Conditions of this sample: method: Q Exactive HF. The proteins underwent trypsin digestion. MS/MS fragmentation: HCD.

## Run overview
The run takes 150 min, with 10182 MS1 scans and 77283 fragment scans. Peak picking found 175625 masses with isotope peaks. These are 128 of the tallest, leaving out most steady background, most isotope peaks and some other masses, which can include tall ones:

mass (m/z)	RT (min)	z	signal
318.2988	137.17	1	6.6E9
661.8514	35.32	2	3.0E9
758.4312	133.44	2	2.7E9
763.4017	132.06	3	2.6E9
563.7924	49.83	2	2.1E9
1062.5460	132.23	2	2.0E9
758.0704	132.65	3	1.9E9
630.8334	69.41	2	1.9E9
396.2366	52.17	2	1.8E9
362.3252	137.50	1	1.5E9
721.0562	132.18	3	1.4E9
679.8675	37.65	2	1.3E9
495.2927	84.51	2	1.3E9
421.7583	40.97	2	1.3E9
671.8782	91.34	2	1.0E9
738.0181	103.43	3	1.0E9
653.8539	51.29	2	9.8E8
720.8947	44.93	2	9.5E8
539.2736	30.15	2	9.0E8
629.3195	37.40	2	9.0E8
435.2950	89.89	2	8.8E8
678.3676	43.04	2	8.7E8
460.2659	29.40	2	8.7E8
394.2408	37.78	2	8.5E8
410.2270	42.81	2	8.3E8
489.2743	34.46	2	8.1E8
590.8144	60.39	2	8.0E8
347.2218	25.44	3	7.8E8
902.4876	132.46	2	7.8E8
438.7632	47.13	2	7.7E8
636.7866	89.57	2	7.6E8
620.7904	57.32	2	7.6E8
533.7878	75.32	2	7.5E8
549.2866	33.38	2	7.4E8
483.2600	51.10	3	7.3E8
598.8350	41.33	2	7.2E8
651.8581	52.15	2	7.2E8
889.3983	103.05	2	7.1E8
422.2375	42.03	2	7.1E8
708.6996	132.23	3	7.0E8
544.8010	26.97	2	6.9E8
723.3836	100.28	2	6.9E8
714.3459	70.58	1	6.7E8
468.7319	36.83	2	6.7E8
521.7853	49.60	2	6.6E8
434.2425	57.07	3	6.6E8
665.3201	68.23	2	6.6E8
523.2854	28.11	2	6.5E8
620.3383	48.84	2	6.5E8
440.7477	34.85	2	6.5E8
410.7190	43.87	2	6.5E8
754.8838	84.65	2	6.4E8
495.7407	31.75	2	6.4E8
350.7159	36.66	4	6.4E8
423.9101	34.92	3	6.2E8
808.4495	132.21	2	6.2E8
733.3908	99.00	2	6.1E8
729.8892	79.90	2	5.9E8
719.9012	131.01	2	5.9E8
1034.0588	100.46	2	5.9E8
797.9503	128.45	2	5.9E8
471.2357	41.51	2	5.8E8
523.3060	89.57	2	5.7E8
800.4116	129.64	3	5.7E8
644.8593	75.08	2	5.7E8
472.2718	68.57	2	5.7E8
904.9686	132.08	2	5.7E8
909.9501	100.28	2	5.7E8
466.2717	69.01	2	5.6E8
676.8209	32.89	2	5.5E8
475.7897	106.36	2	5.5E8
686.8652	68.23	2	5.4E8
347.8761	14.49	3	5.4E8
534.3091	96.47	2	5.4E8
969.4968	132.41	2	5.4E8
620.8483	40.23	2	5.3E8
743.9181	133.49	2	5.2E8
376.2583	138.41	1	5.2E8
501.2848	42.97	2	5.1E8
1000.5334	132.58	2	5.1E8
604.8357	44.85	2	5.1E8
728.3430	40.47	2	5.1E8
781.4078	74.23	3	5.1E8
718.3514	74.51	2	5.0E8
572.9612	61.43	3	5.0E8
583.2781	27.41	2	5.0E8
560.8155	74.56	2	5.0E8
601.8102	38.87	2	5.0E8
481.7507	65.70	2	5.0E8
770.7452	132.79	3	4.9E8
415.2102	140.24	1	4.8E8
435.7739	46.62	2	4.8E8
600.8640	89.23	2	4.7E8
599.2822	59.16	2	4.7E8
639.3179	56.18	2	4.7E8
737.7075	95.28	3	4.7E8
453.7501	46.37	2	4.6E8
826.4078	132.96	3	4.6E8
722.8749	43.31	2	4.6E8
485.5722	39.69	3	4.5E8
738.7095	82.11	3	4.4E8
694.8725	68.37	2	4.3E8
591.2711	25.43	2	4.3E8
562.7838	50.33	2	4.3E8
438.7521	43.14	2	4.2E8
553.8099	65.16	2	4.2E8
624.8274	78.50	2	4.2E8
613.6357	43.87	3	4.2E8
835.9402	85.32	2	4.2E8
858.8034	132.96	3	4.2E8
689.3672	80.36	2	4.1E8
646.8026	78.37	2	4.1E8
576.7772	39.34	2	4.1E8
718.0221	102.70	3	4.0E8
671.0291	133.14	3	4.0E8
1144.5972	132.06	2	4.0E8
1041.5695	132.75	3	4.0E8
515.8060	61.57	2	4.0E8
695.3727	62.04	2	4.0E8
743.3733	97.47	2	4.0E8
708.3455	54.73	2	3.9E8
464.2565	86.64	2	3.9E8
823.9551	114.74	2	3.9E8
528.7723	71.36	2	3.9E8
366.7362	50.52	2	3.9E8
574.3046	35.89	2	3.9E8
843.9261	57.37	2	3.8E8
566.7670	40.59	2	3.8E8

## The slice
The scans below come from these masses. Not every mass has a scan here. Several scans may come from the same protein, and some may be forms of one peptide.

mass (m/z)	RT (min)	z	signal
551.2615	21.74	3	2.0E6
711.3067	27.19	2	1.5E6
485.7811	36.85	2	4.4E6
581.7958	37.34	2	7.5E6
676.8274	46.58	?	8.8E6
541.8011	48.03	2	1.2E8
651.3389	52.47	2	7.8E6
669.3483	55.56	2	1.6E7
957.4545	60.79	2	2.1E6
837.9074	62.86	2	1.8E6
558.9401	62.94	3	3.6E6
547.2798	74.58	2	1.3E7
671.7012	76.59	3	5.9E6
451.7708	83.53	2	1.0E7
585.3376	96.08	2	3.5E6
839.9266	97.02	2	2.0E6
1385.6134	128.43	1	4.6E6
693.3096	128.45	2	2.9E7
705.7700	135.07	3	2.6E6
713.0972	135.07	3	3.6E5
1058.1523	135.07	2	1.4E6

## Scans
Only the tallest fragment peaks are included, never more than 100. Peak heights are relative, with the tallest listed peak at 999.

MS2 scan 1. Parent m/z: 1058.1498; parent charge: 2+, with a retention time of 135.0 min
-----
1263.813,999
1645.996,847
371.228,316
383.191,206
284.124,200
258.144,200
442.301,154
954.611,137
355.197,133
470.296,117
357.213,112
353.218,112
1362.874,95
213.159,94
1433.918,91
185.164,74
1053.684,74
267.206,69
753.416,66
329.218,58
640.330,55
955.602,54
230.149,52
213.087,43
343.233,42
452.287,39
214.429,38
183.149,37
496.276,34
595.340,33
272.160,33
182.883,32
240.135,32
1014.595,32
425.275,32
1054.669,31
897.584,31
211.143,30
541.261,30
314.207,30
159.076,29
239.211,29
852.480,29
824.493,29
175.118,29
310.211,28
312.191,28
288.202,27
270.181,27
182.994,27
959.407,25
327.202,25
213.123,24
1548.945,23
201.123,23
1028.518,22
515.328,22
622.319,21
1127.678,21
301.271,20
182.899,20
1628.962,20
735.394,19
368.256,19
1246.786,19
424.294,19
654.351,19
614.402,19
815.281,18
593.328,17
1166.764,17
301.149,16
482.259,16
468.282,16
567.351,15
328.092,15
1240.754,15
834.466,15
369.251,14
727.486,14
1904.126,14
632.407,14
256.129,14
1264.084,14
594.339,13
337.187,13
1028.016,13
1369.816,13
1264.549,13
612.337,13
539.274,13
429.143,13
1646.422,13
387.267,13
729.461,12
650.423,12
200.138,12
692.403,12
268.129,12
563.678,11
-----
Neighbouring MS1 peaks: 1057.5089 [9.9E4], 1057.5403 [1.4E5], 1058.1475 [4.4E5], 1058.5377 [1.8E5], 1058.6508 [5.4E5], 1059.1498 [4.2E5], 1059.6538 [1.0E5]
Peptide call: IVTGVPDAVPIVGGLIVQVLR
Confidence: 0.99
Marked peaks: int. TG 159.076; y1 175.118; int. PI-CO 183.149; a2 185.164; int. VT 201.123; int. PI 211.143; int. PD 213.087; b2 213.159; int. VTG-H2O 240.135; int. VTG 258.144; int. IVG 270.181; int. PDA 284.124; y2 288.202; int. VPI 310.211; b3 314.207; int. VQV 327.202; a4 343.233; b4-H2O 353.218; int. TGVP 355.197; int. VTGV 357.213; b4 371.228; int. VPDA 383.191; y3 387.267; a5 442.301; b5-H2O 452.287; b5 470.296; y4 515.328; b6 567.351; int. PDAVPI 593.328; y5 614.402; y12 2+ 632.407; y6 727.486; b8 753.416; b9-H2O 834.466; b9 852.480; y8 897.584; y9 954.611; y10 1053.684; y11 1166.764; y12-NH3 1246.786; y12 1263.813; y13 1362.874; y14 1433.918; y15 1548.945; y16-NH3 1628.962; y16 1645.996

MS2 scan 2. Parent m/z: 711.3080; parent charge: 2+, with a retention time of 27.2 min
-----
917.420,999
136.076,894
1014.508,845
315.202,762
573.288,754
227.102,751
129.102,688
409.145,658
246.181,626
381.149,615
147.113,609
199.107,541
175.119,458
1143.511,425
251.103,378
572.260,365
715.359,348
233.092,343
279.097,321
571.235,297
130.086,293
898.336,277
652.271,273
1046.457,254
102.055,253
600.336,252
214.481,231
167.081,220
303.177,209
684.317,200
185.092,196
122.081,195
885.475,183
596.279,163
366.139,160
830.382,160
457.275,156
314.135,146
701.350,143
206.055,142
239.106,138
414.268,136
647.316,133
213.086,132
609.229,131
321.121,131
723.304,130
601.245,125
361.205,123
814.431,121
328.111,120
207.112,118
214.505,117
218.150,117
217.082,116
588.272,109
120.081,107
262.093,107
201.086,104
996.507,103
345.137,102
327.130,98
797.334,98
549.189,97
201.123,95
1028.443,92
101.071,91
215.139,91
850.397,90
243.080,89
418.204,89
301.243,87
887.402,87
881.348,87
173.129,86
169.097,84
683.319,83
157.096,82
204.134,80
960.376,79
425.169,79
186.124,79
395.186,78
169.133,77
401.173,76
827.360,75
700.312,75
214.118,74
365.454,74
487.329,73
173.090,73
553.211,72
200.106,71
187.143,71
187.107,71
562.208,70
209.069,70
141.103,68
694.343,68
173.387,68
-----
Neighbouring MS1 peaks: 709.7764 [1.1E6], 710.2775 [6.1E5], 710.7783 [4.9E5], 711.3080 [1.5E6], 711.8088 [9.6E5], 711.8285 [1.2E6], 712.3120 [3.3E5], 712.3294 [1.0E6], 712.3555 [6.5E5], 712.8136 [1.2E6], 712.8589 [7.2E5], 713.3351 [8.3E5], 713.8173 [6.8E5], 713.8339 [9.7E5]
Peptide call: YDPESEQPDDVK
Confidence: 0.99
Marked peaks: immonium Q 101.071; immonium E 102.055; y1-H2O 129.102; y1-NH3 130.086; immonium Y 136.076; y1 147.113; y2 246.181; a2 251.103; b2 279.097; int. PES 314.135; int. SEQ-H2O 327.130; int. PDD 328.111; int. SEQ 345.137; y3 361.205; int. PESEQ 571.235; y10 2+ 572.260; y5 573.288; y6-NH3 684.317; y6 701.350; y7 830.382; y8 917.420; y9-H2O 1028.443; y9 1046.457; y10 1143.511

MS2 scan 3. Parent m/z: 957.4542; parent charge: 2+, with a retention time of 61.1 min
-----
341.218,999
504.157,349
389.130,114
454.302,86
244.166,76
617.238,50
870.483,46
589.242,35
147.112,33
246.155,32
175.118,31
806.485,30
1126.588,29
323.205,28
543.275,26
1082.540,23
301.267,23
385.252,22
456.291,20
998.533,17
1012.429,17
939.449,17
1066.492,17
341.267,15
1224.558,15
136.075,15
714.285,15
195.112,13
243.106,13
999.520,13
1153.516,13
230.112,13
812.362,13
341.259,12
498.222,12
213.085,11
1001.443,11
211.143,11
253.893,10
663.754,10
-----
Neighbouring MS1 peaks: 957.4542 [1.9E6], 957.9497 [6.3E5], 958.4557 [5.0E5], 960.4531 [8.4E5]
Peptide call: no reliable match

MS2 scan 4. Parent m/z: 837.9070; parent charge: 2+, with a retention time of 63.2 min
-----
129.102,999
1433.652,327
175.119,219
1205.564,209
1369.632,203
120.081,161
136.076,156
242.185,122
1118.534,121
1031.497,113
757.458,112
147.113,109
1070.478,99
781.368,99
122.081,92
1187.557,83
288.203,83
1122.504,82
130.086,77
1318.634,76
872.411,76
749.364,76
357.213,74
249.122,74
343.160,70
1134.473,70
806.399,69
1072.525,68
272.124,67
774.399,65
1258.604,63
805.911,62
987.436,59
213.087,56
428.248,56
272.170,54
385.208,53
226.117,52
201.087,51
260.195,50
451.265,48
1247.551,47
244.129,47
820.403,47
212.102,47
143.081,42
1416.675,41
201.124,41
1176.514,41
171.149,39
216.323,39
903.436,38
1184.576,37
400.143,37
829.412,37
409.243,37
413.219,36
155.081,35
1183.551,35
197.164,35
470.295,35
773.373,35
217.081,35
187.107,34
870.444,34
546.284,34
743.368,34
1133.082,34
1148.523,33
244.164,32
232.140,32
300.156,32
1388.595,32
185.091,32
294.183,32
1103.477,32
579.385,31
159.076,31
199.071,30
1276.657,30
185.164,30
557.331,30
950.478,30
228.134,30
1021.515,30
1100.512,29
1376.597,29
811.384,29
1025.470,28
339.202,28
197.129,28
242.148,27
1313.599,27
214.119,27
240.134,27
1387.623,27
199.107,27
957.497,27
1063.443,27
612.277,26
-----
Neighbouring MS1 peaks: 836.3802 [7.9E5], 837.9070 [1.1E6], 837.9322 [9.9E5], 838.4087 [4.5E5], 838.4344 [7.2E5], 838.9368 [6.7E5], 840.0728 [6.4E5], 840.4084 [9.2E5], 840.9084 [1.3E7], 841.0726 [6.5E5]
Peptide call: IKGEIM(+15.99)DEYEYIR
Confidence: 0.99
Marked peaks: immonium Y 136.076; y1 175.119; b2 242.185; y2 288.203; int. GEI 300.156; b4 428.248; y3 451.265; y5 743.368; y12-CH4SO 2+ 749.364; y12 2+ 781.368; y6 872.411; y7 987.436; b9-CH4SO 1031.497; y8-CH4SO 1070.478; y8 1134.473; y9-CH4SO 1183.551; y9 1247.551; y10 1376.597

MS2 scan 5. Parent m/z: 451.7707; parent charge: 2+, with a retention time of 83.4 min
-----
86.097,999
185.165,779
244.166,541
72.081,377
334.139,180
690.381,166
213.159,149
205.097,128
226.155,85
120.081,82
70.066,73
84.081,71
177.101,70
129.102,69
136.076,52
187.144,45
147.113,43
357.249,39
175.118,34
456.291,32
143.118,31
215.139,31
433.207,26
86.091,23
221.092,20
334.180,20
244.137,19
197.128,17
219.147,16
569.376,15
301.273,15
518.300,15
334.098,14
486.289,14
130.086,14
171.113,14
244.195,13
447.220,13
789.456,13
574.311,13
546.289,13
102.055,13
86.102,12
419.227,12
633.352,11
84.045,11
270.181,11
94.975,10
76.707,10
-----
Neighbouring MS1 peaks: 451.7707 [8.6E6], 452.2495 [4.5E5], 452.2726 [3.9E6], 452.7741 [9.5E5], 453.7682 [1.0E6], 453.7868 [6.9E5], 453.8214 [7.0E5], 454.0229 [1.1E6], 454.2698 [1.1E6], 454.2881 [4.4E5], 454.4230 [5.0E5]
Peptide call: LVGFEIPK
Confidence: 0.99
Marked peaks: immonium P 70.066; immonium V 72.081; immonium E-H2O 84.045; immonium K-NH3 84.081; immonium L/I 86.097; immonium E 102.055; immonium F 120.081; y1-H2O 129.102; y1-NH3 130.086; y1 147.113; int. GF-CO 177.101; a2 185.165; int. GF 205.097; b2 213.159; y2-H2O 226.155; y2 244.166; b3 270.181; int. GFE 334.139; y3 357.249; int. VGFE 433.207; int. GFEI 447.220; y4 486.289; b5 546.289; y6 690.381; y7 789.456

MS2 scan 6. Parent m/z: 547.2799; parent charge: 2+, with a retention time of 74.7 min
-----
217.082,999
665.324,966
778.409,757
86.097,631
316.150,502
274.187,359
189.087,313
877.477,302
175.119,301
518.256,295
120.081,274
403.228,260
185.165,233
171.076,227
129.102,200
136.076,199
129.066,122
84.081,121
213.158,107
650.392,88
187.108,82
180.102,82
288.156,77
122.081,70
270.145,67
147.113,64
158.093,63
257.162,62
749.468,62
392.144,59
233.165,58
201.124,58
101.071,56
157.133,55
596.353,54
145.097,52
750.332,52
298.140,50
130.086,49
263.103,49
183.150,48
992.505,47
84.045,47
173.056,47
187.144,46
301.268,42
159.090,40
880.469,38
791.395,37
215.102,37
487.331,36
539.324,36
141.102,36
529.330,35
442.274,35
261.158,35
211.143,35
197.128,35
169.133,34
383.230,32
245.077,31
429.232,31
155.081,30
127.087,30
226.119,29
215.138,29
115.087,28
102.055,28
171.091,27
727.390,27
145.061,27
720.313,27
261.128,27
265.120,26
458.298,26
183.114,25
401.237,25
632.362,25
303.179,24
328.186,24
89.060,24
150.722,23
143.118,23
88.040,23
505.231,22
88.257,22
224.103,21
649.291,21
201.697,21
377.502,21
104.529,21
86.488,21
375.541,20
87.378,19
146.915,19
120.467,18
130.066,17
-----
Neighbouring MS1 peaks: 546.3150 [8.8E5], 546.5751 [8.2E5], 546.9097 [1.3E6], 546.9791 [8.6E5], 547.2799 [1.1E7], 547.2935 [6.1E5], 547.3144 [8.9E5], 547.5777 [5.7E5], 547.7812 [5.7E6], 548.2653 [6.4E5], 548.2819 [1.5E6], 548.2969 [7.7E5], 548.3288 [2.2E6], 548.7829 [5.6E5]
Peptide call: TDVLFDEVR
Confidence: 0.99
Marked peaks: immonium E-H2O 84.045; immonium L/I 86.097; immonium D 88.040; immonium E 102.055; immonium F 120.081; y1-NH3 158.093; y1 175.119; int. VL-CO 185.165; int. DV-CO 187.108; a2 189.087; int. VL 213.158; int. DV 215.102; b2 217.082; int. LF-CO 233.165; int. DE 245.077; y2-NH3 257.162; int. LF 261.158; int. FD 263.103; y2 274.187; a3 288.156; b3-H2O 298.140; b3 316.150; int. DVL 328.186; int. FDE 392.144; a4 401.237; y3 403.228; b4 429.232; int. LFDE 505.231; y4 518.256; y5 665.324; y6 778.409; y7 877.477; y8 992.505

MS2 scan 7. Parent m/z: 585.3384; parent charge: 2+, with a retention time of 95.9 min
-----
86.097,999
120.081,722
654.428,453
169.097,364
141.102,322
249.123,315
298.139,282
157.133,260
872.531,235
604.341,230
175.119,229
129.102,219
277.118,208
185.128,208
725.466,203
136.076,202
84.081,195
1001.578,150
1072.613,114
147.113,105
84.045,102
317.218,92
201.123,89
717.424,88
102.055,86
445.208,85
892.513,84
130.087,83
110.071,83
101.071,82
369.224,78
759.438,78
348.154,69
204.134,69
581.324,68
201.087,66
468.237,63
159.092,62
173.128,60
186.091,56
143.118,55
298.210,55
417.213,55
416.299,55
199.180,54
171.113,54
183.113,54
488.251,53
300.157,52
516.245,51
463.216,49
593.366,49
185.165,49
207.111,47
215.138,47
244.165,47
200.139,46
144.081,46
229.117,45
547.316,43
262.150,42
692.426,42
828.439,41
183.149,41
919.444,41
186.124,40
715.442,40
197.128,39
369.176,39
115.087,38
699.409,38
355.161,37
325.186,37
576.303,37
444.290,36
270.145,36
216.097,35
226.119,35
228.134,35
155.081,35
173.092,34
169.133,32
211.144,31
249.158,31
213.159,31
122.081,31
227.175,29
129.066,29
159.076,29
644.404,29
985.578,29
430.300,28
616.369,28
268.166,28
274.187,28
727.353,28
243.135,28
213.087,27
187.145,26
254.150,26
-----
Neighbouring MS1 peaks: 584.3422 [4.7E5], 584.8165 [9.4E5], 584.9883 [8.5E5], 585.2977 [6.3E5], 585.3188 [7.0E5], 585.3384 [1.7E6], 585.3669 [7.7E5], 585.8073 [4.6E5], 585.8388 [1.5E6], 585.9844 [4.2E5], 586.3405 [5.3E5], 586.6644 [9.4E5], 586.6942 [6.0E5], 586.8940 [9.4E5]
Peptide call: PAEFAPLGLVR
Confidence: 0.99
Marked peaks: immonium E-H2O 84.045; immonium L/I 86.097; immonium E 102.055; immonium F 120.081; a2 141.102; int. LG-CO 143.118; b2 169.097; int. LG 171.113; int. AE-CO 173.092; y1 175.119; int. PL-CO 183.149; int. LV-CO 185.165; int. AE 201.087; int. PL 211.144; int. LV 213.159; int. EF-CO 249.123; int. PLG 268.166; a3 270.145; y2 274.187; int. EF 277.118; b3 298.139; int. AEF 348.154; a4 417.213; y4 444.290; b4 445.208; a5 488.251; b5 516.245; y6 654.428; y7 725.466; y8 872.531; y9 1001.578; y10 1072.613

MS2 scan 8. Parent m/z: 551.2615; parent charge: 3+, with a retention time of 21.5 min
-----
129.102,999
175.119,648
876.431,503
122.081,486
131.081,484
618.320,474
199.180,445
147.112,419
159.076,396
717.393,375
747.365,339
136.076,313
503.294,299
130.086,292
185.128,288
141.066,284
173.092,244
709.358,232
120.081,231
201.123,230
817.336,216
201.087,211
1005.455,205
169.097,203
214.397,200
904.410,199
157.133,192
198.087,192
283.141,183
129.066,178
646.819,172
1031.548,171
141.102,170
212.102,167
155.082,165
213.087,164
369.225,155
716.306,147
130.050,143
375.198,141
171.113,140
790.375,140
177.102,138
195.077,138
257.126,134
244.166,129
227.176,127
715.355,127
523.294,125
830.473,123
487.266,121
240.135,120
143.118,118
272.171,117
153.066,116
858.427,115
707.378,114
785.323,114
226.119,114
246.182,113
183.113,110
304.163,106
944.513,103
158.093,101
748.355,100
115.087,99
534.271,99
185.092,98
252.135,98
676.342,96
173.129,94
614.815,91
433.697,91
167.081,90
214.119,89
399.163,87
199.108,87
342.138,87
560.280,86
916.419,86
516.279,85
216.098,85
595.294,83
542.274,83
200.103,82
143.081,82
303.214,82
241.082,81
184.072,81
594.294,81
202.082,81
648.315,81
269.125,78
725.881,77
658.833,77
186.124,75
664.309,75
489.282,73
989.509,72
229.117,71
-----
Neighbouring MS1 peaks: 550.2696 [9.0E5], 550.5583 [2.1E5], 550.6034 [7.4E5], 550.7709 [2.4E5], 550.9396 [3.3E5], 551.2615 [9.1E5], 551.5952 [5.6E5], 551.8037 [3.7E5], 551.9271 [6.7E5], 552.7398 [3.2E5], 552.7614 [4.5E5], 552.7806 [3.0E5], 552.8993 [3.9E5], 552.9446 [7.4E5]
Peptide call: none found

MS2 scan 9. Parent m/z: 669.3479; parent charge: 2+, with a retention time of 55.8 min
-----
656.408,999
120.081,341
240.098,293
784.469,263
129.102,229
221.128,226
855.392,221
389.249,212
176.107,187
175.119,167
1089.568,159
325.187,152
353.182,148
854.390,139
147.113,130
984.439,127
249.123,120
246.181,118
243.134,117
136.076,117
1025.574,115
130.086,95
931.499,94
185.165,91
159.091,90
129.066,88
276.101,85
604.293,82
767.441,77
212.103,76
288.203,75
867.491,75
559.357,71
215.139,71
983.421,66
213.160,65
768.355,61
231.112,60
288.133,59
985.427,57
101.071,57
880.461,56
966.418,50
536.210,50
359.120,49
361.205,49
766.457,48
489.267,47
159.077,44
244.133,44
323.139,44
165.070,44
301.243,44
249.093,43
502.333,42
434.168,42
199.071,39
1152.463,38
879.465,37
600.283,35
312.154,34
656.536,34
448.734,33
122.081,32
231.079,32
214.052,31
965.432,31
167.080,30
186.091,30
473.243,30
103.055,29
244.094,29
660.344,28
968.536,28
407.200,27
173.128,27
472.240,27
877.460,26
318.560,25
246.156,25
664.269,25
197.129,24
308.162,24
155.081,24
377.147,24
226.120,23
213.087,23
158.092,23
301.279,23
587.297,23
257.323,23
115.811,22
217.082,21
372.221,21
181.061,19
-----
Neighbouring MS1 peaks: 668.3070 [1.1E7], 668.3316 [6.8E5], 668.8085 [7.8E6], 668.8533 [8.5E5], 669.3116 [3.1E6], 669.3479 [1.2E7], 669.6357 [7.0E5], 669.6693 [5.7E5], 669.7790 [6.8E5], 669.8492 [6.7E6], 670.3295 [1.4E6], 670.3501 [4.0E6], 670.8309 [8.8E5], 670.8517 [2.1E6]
Peptide call: FTGTM(+15.99)QPGITLR
Confidence: 0.99
Marked peaks: immonium Q 101.071; immonium F 120.081; int. PG 155.081; y1-NH3 158.092; int. TG 159.077; y1 175.119; int. IT-H2O 197.129; int. IT 215.139; a2 221.128; int. QP 226.120; b2-H2O 231.112; b2 249.123; int. M(+15.99)Q 276.101; b3-H2O 288.133; y2 288.203; y3-NH3 372.221; int. TM(+15.99)Q 377.147; y3 389.249; int. GTM(+15.99)Q 434.168; y4 502.333; b5-H2O 536.210; y5 559.357; y11-NH3 2+ 587.297; y6 656.408; parent-H2O 2+ 660.344; b6-H2O 664.269; y7-H2O 766.457; y7-NH3 767.441; y7 784.469; y8 931.499; y10-CH4SO 1025.574; y10 1089.568

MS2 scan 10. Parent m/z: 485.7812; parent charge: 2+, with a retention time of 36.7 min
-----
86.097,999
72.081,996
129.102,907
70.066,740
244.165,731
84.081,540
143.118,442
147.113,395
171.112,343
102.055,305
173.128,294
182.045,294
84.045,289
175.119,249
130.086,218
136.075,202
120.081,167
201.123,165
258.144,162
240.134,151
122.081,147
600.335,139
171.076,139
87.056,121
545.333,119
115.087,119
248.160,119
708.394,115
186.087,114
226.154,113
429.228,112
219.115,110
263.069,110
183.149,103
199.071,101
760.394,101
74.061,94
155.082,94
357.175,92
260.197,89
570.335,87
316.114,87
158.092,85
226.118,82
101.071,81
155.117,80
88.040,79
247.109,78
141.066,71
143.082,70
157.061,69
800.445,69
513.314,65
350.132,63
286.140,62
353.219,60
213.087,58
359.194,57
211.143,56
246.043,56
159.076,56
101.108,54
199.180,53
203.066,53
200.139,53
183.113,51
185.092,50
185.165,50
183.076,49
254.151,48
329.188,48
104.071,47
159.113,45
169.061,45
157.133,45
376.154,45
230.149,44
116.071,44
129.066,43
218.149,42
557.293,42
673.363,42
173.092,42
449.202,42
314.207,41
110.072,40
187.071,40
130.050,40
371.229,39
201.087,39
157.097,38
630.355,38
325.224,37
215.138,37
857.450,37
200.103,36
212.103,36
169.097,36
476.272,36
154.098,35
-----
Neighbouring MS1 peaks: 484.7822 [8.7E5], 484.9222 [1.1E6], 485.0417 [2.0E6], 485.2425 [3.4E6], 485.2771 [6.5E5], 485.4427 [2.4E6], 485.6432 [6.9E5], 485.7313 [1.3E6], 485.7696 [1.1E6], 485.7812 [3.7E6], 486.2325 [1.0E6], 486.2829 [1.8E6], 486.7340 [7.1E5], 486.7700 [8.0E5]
Peptide call: no reliable match

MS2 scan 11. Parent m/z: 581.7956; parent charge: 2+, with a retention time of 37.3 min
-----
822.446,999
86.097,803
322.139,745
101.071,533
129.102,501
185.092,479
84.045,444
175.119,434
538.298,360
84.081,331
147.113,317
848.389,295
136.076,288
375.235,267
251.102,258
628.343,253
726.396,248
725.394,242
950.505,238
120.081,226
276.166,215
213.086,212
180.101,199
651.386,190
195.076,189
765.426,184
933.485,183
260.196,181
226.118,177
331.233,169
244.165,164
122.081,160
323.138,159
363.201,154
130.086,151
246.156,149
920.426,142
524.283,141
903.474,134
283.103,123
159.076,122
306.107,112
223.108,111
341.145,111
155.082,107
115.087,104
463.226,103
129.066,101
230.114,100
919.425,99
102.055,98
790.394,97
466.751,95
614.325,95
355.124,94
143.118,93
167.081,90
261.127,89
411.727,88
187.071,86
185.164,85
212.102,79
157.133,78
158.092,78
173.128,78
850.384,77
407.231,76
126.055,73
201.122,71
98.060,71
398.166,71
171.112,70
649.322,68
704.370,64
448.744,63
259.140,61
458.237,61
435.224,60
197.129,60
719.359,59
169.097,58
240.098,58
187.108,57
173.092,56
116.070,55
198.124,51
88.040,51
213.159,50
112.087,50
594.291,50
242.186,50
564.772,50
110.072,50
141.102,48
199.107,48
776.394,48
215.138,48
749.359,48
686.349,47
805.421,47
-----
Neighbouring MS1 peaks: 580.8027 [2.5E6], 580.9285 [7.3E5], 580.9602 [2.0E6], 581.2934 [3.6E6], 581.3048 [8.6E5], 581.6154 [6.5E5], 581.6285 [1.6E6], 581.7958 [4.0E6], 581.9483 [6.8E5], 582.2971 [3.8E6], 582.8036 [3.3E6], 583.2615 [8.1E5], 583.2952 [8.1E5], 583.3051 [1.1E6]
Peptide call: DPQGNLYVTR
Confidence: 0.99
Marked peaks: immonium Q-NH3 84.045; immonium L/I 86.097; a1 88.040; immonium Q 101.071; immonium R-NH3 112.087; immonium Y 136.076; y1-NH3 158.092; y1 175.119; a2 185.092; b2-H2O 195.076; b2 213.086; y2-NH3 259.140; y2 276.166; b3-H2O 323.138; b3 341.145; y3 375.235; b4 398.166; y7 2+ 411.727; y8-H2O 2+ 466.751; y9 2+ 524.283; y4 538.298; y5 651.386; y6 765.426; y7-NH3 805.421; y7 822.446; y8-NH3 933.485; y8 950.505

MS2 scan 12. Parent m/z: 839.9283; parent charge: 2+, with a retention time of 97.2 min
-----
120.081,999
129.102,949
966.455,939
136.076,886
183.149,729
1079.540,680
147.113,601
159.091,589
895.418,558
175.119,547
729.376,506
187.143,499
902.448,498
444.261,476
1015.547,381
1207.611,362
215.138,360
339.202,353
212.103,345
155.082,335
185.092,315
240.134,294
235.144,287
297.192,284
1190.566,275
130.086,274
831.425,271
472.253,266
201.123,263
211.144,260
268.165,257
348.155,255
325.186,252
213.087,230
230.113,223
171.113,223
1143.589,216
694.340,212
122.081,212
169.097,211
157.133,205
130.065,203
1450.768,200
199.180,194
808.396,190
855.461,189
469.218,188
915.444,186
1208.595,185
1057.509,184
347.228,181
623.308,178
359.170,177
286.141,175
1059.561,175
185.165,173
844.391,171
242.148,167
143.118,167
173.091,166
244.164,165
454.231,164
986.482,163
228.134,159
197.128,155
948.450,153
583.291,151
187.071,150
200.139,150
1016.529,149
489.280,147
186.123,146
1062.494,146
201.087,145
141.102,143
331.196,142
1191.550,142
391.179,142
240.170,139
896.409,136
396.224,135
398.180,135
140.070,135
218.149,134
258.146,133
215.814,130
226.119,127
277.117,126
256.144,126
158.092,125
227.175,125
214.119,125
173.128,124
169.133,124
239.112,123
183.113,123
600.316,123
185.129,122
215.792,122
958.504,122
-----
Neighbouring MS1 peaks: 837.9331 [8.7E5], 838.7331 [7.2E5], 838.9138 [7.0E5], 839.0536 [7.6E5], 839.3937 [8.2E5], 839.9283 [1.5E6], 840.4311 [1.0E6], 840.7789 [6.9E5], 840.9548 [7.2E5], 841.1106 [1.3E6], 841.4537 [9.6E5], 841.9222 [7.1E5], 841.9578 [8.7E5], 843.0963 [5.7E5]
Peptide call: FGGPIQLASNAM(+15.99)ESLK
Confidence: 0.99
Marked peaks: immonium F 120.081; y1-H2O 129.102; y1-NH3 130.086; y1 147.113; int. GGP 212.103; int. GPI 268.165; int. GGPI 325.186; int. PIQ 339.202; y3 347.228; b4 359.170; int. GPIQ 396.224; a5 444.261; b5 472.253; b6-NH3 583.291; b6 600.316; y5 623.308; y6 694.340; y14-NH3 2+ 729.376; y7 808.396; parent-NH3 2+ 831.425; y8 895.418; y9-H2O 948.450; y9 966.455; y10-CH4SO 1015.547; y10-NH3 1062.494; y10 1079.540; y11-NH3 1190.566; y11 1207.611

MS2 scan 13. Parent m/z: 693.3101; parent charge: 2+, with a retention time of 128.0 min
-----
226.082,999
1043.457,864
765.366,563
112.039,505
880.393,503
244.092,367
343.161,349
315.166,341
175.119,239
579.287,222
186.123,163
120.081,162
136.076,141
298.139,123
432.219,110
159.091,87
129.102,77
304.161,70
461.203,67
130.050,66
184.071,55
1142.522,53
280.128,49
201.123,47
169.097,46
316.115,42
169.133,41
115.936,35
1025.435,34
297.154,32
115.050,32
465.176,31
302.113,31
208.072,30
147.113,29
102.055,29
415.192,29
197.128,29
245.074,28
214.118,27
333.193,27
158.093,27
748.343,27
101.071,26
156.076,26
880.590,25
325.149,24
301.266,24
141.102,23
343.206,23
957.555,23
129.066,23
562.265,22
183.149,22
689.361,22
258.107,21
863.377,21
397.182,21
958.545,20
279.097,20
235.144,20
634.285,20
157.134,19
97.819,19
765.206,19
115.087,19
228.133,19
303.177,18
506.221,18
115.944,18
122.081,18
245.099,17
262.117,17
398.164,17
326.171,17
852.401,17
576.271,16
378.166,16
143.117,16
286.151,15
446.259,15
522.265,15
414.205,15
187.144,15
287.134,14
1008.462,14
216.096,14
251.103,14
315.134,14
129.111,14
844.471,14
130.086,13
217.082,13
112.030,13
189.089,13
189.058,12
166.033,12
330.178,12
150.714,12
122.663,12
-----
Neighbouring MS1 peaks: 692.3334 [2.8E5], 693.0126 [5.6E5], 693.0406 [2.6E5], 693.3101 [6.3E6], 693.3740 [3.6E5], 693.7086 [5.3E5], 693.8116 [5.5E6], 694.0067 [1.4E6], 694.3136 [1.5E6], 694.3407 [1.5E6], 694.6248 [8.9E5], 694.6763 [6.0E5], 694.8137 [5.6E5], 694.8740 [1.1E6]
Peptide call: (+42.01)-SNVYDWFQER
Confidence: 0.99
Marked peaks: immonium Q 101.071; a1 102.055; immonium F 120.081; immonium R 129.111; b1 130.050; immonium Y 136.076; y1-NH3 158.093; immonium W 159.091; y1 175.119; int. NV-CO 186.123; int. NV 214.118; a2 216.096; b2-H2O 226.082; b2 244.092; b2 M+1 245.099; int. YD-CO 251.103; int. QE 258.107; int. YD 279.097; y2-H2O 286.151; y2-NH3 287.134; int. DW 302.113; y2 304.161; a3 315.166; b3-H2O 325.149; b3 343.161; int. VYD 378.166; y3-H2O 414.205; y3-NH3 415.192; y3 432.219; int. YDW 465.176; b4 506.221; y4-NH3 562.265; y4 579.287; y5-NH3 748.343; y5 765.366; y6 880.393; y7 1043.457; y8 1142.522

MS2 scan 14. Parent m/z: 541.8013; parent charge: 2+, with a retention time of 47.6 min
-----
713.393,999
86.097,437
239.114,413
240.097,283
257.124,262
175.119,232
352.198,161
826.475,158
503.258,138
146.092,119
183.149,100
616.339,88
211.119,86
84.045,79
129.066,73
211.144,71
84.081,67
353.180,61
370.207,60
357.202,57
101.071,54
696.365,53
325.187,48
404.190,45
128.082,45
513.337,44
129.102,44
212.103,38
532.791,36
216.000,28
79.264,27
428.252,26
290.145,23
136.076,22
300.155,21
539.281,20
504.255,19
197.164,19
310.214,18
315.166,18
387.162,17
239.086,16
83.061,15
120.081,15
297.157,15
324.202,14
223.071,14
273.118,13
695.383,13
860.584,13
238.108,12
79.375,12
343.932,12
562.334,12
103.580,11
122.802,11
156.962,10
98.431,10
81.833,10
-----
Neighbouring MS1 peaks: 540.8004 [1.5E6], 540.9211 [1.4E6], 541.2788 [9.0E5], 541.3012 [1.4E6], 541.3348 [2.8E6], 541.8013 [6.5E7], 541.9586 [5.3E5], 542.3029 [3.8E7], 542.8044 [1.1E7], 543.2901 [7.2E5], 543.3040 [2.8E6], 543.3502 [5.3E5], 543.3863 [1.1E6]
Peptide call: QQIPLVNDR
Confidence: 0.99
Marked peaks: immonium Q-NH3 84.045; immonium L/I 86.097; a1 101.071; y1 175.119; int. IP-CO 183.149; int. IP 211.144; b2-H2O 239.114; b2-NH3 240.097; b2 257.124; y2-NH3 273.118; y2 290.145; int. PLV 310.214; b3-H2O 352.198; b3-NH3 353.180; y6 2+ 357.202; b3 370.207; y3-NH3 387.162; y3 404.190; y4 503.258; parent-H2O 2+ 532.791; int. PLVND 539.281; b5-H2O 562.334; y5 616.339; y6-H2O 695.383; y6-NH3 696.365; y6 713.393; y7 826.475

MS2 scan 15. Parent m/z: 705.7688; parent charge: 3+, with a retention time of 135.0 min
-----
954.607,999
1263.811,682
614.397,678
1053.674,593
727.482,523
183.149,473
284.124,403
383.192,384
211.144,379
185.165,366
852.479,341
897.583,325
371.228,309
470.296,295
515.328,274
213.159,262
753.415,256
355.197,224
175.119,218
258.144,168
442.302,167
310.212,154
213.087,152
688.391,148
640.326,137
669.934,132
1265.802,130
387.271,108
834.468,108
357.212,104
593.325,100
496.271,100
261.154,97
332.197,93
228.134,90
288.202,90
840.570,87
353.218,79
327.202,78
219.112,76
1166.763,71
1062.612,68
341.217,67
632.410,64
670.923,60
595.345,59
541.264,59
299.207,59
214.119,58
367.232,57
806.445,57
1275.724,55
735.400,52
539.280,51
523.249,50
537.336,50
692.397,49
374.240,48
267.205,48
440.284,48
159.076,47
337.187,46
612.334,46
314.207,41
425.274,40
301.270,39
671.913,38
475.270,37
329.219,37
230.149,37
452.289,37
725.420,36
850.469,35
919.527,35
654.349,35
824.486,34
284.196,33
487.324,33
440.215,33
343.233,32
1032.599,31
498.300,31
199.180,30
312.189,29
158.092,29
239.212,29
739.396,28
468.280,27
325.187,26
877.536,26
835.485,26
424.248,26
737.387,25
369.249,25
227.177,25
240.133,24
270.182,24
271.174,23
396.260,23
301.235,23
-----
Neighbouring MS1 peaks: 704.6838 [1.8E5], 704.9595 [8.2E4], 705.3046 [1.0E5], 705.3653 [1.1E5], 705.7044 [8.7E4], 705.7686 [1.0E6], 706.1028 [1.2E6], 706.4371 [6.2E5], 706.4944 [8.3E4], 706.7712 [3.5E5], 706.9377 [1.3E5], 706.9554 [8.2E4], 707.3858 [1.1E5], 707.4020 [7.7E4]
The same neutral mass as scan 1, in a different charge state and at about the same time. Shared peaks include scan 1's y5, y6, y8, y9, y10, y11, y12 and y12 2+.
Peptide call: IVTGVPDAVPIVGGLIVQVLR
Confidence: 0.99
Marked peaks: y1-NH3 158.092; int. TG 159.076; y1 175.119; int. PI-CO 183.149; a2 185.165; int. LI-CO 199.180; int. PI 211.144; int. PD 213.087; b2 213.159; int. VGG 214.119; int. LI 227.177; int. VQ 228.134; int. VTG-H2O 240.133; int. VTG 258.144; int. IVG 270.182; y2-NH3 271.174; int. PDA 284.124; int. GLI 284.196; y2 288.202; int. VPI 310.212; b3 314.207; int. VQV 327.202; int. IVQ 341.217; a4 343.233; b4-H2O 353.218; int. TGVP 355.197; int. VTGV 357.212; int. PIVG 367.232; b4 371.228; int. VPDA 383.192; y3 387.271; int. IVQV 440.284; a5 442.302; b5-H2O 452.289; b5 470.296; y4-NH3 498.300; y4 515.328; int. PIVGGL 537.336; int. PDAVPI 593.325; y5 614.397; y12 2+ 632.410; a8 725.420; y6 727.482; b8-H2O 735.400; b8 753.415; a9 824.486; b9-H2O 834.468; y7 840.570; b9 852.479; y8 897.583; y9 954.607; y10 1053.674; b11 1062.612; y11 1166.763; y12 1263.811; b14 1275.724

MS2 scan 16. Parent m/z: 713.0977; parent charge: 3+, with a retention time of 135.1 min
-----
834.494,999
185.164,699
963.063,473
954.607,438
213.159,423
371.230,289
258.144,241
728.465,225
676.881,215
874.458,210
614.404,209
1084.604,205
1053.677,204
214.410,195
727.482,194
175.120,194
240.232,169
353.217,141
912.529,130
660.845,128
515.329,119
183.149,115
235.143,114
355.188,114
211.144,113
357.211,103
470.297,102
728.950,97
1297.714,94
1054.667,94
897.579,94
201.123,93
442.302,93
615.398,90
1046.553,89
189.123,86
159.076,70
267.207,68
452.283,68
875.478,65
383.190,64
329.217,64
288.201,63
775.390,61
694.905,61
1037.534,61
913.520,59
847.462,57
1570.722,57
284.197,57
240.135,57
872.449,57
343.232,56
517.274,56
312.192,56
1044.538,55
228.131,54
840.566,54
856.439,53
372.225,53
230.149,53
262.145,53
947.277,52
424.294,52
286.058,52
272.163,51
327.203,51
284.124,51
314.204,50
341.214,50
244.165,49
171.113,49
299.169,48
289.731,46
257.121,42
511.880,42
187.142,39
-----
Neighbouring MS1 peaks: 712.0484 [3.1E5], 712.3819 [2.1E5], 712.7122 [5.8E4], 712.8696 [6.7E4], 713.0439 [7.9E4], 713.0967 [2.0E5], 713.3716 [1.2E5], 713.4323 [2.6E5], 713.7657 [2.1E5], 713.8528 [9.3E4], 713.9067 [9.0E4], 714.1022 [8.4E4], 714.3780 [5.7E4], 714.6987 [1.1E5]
Relative to scan 1, this peptide measures about 21.99 Da heavier. Recurring here: that scan's y1, y2, y4, y5, y6, y8, y9 and y10. Shifted by that mass: scan 1's b8 to 775.390, b9 to 874.458.
Peptide call: IVTGVPDAVPIVGGLIVQVLR + a sodium ion in place of a proton (+21.982 Da) (site open)
Confidence: 0.90
Marked peaks: int. TG 159.076; int. AV 171.113; y1 175.120; int. PI-CO 183.149; a2 185.164; int. VT 201.123; int. PI 211.144; b2 213.159; int. VTG-H2O 240.135; int. VTG 258.144; int. GLI 284.197; y2 288.201; b3 314.204; int. VQV 327.203; a4 343.232; b4-H2O 353.217; int. VTGV 357.211; b4 371.230; a5 442.302; b5-H2O 452.283; b5 470.297; y4 515.329; y5 614.404; y6 727.482; b8 775.390; y16 2+ 834.494; y7 840.566; b9-H2O 856.439; b9 874.458; y8 897.579; y18 2+ 912.529; y9 954.607; y19 2+ 963.063; y10 1053.677; b11 1084.604; b14 1297.714

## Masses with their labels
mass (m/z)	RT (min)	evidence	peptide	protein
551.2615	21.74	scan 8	unknown	-
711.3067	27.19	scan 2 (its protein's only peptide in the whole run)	YDPESEQPDDVK	MsrB domain-containing protein (A0A7S0EA50) (rests on one peptide)
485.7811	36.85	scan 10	unknown	-
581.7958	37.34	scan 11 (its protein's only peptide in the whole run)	DPQGNLYVTR	SMP-30/Gluconolactonase/LRE-like region domain-containing protein (A0A7S0EL02) (rests on one peptide)
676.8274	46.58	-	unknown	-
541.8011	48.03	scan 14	QQIPLVNDR	psbE
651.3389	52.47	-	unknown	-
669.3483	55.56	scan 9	FTGTM(+15.99)QPGITLR	aconitate hydratase (A0A7S0HWX6)
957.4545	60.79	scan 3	unknown	-
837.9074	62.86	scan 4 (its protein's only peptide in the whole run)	IKGEIM(+15.99)DEYEYIR	Enkurin domain-containing protein (A0A7S0HD85) (rests on one peptide)
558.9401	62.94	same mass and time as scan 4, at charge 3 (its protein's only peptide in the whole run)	IKGEIM(+15.99)DEYEYIR	Enkurin domain-containing protein (A0A7S0HD85) (rests on one peptide)
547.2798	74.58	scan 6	TDVLFDEVR	aconitate hydratase (A0A7S0HWX6)
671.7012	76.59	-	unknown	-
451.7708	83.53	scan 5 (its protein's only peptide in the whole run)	LVGFEIPK	AMP-dependent synthetase/ligase domain-containing protein (A0A7S0E7J9) (rests on one peptide)
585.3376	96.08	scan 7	PAEFAPLGLVR	NAD(P)-binding domain-containing protein (A0A7S0EDA4)
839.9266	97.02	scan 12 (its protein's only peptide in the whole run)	FGGPIQLASNAM(+15.99)ESLK	FAD-binding domain-containing protein (A0A7S0EGI1) (rests on one peptide)
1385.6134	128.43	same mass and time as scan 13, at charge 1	(+42.01)-SNVYDWFQER	petB
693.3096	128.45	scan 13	(+42.01)-SNVYDWFQER	petB
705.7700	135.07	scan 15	IVTGVPDAVPIVGGLIVQVLR	petB
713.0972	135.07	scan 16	IVTGVPDAVPIVGGLIVQVLR plus a sodium ion in place of a proton (+21.982 Da), site not determined	petB
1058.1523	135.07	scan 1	IVTGVPDAVPIVGGLIVQVLR	petB

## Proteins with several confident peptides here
- Scans 1, 13, 15 and 16: 2 peptides of Cytochrome b6 (petB, G9FI88, Phaeocystis antarctica). These scans cover residues 2-11 and 150-170 of its 215 residues.
- Scans 6 and 9: 2 peptides of aconitate hydratase (PANT1444_LOCUS17584, A0A7S0HWX6, Phaeocystis antarctica). These scans cover residues 364-372 and 571-582 of its 672 residues.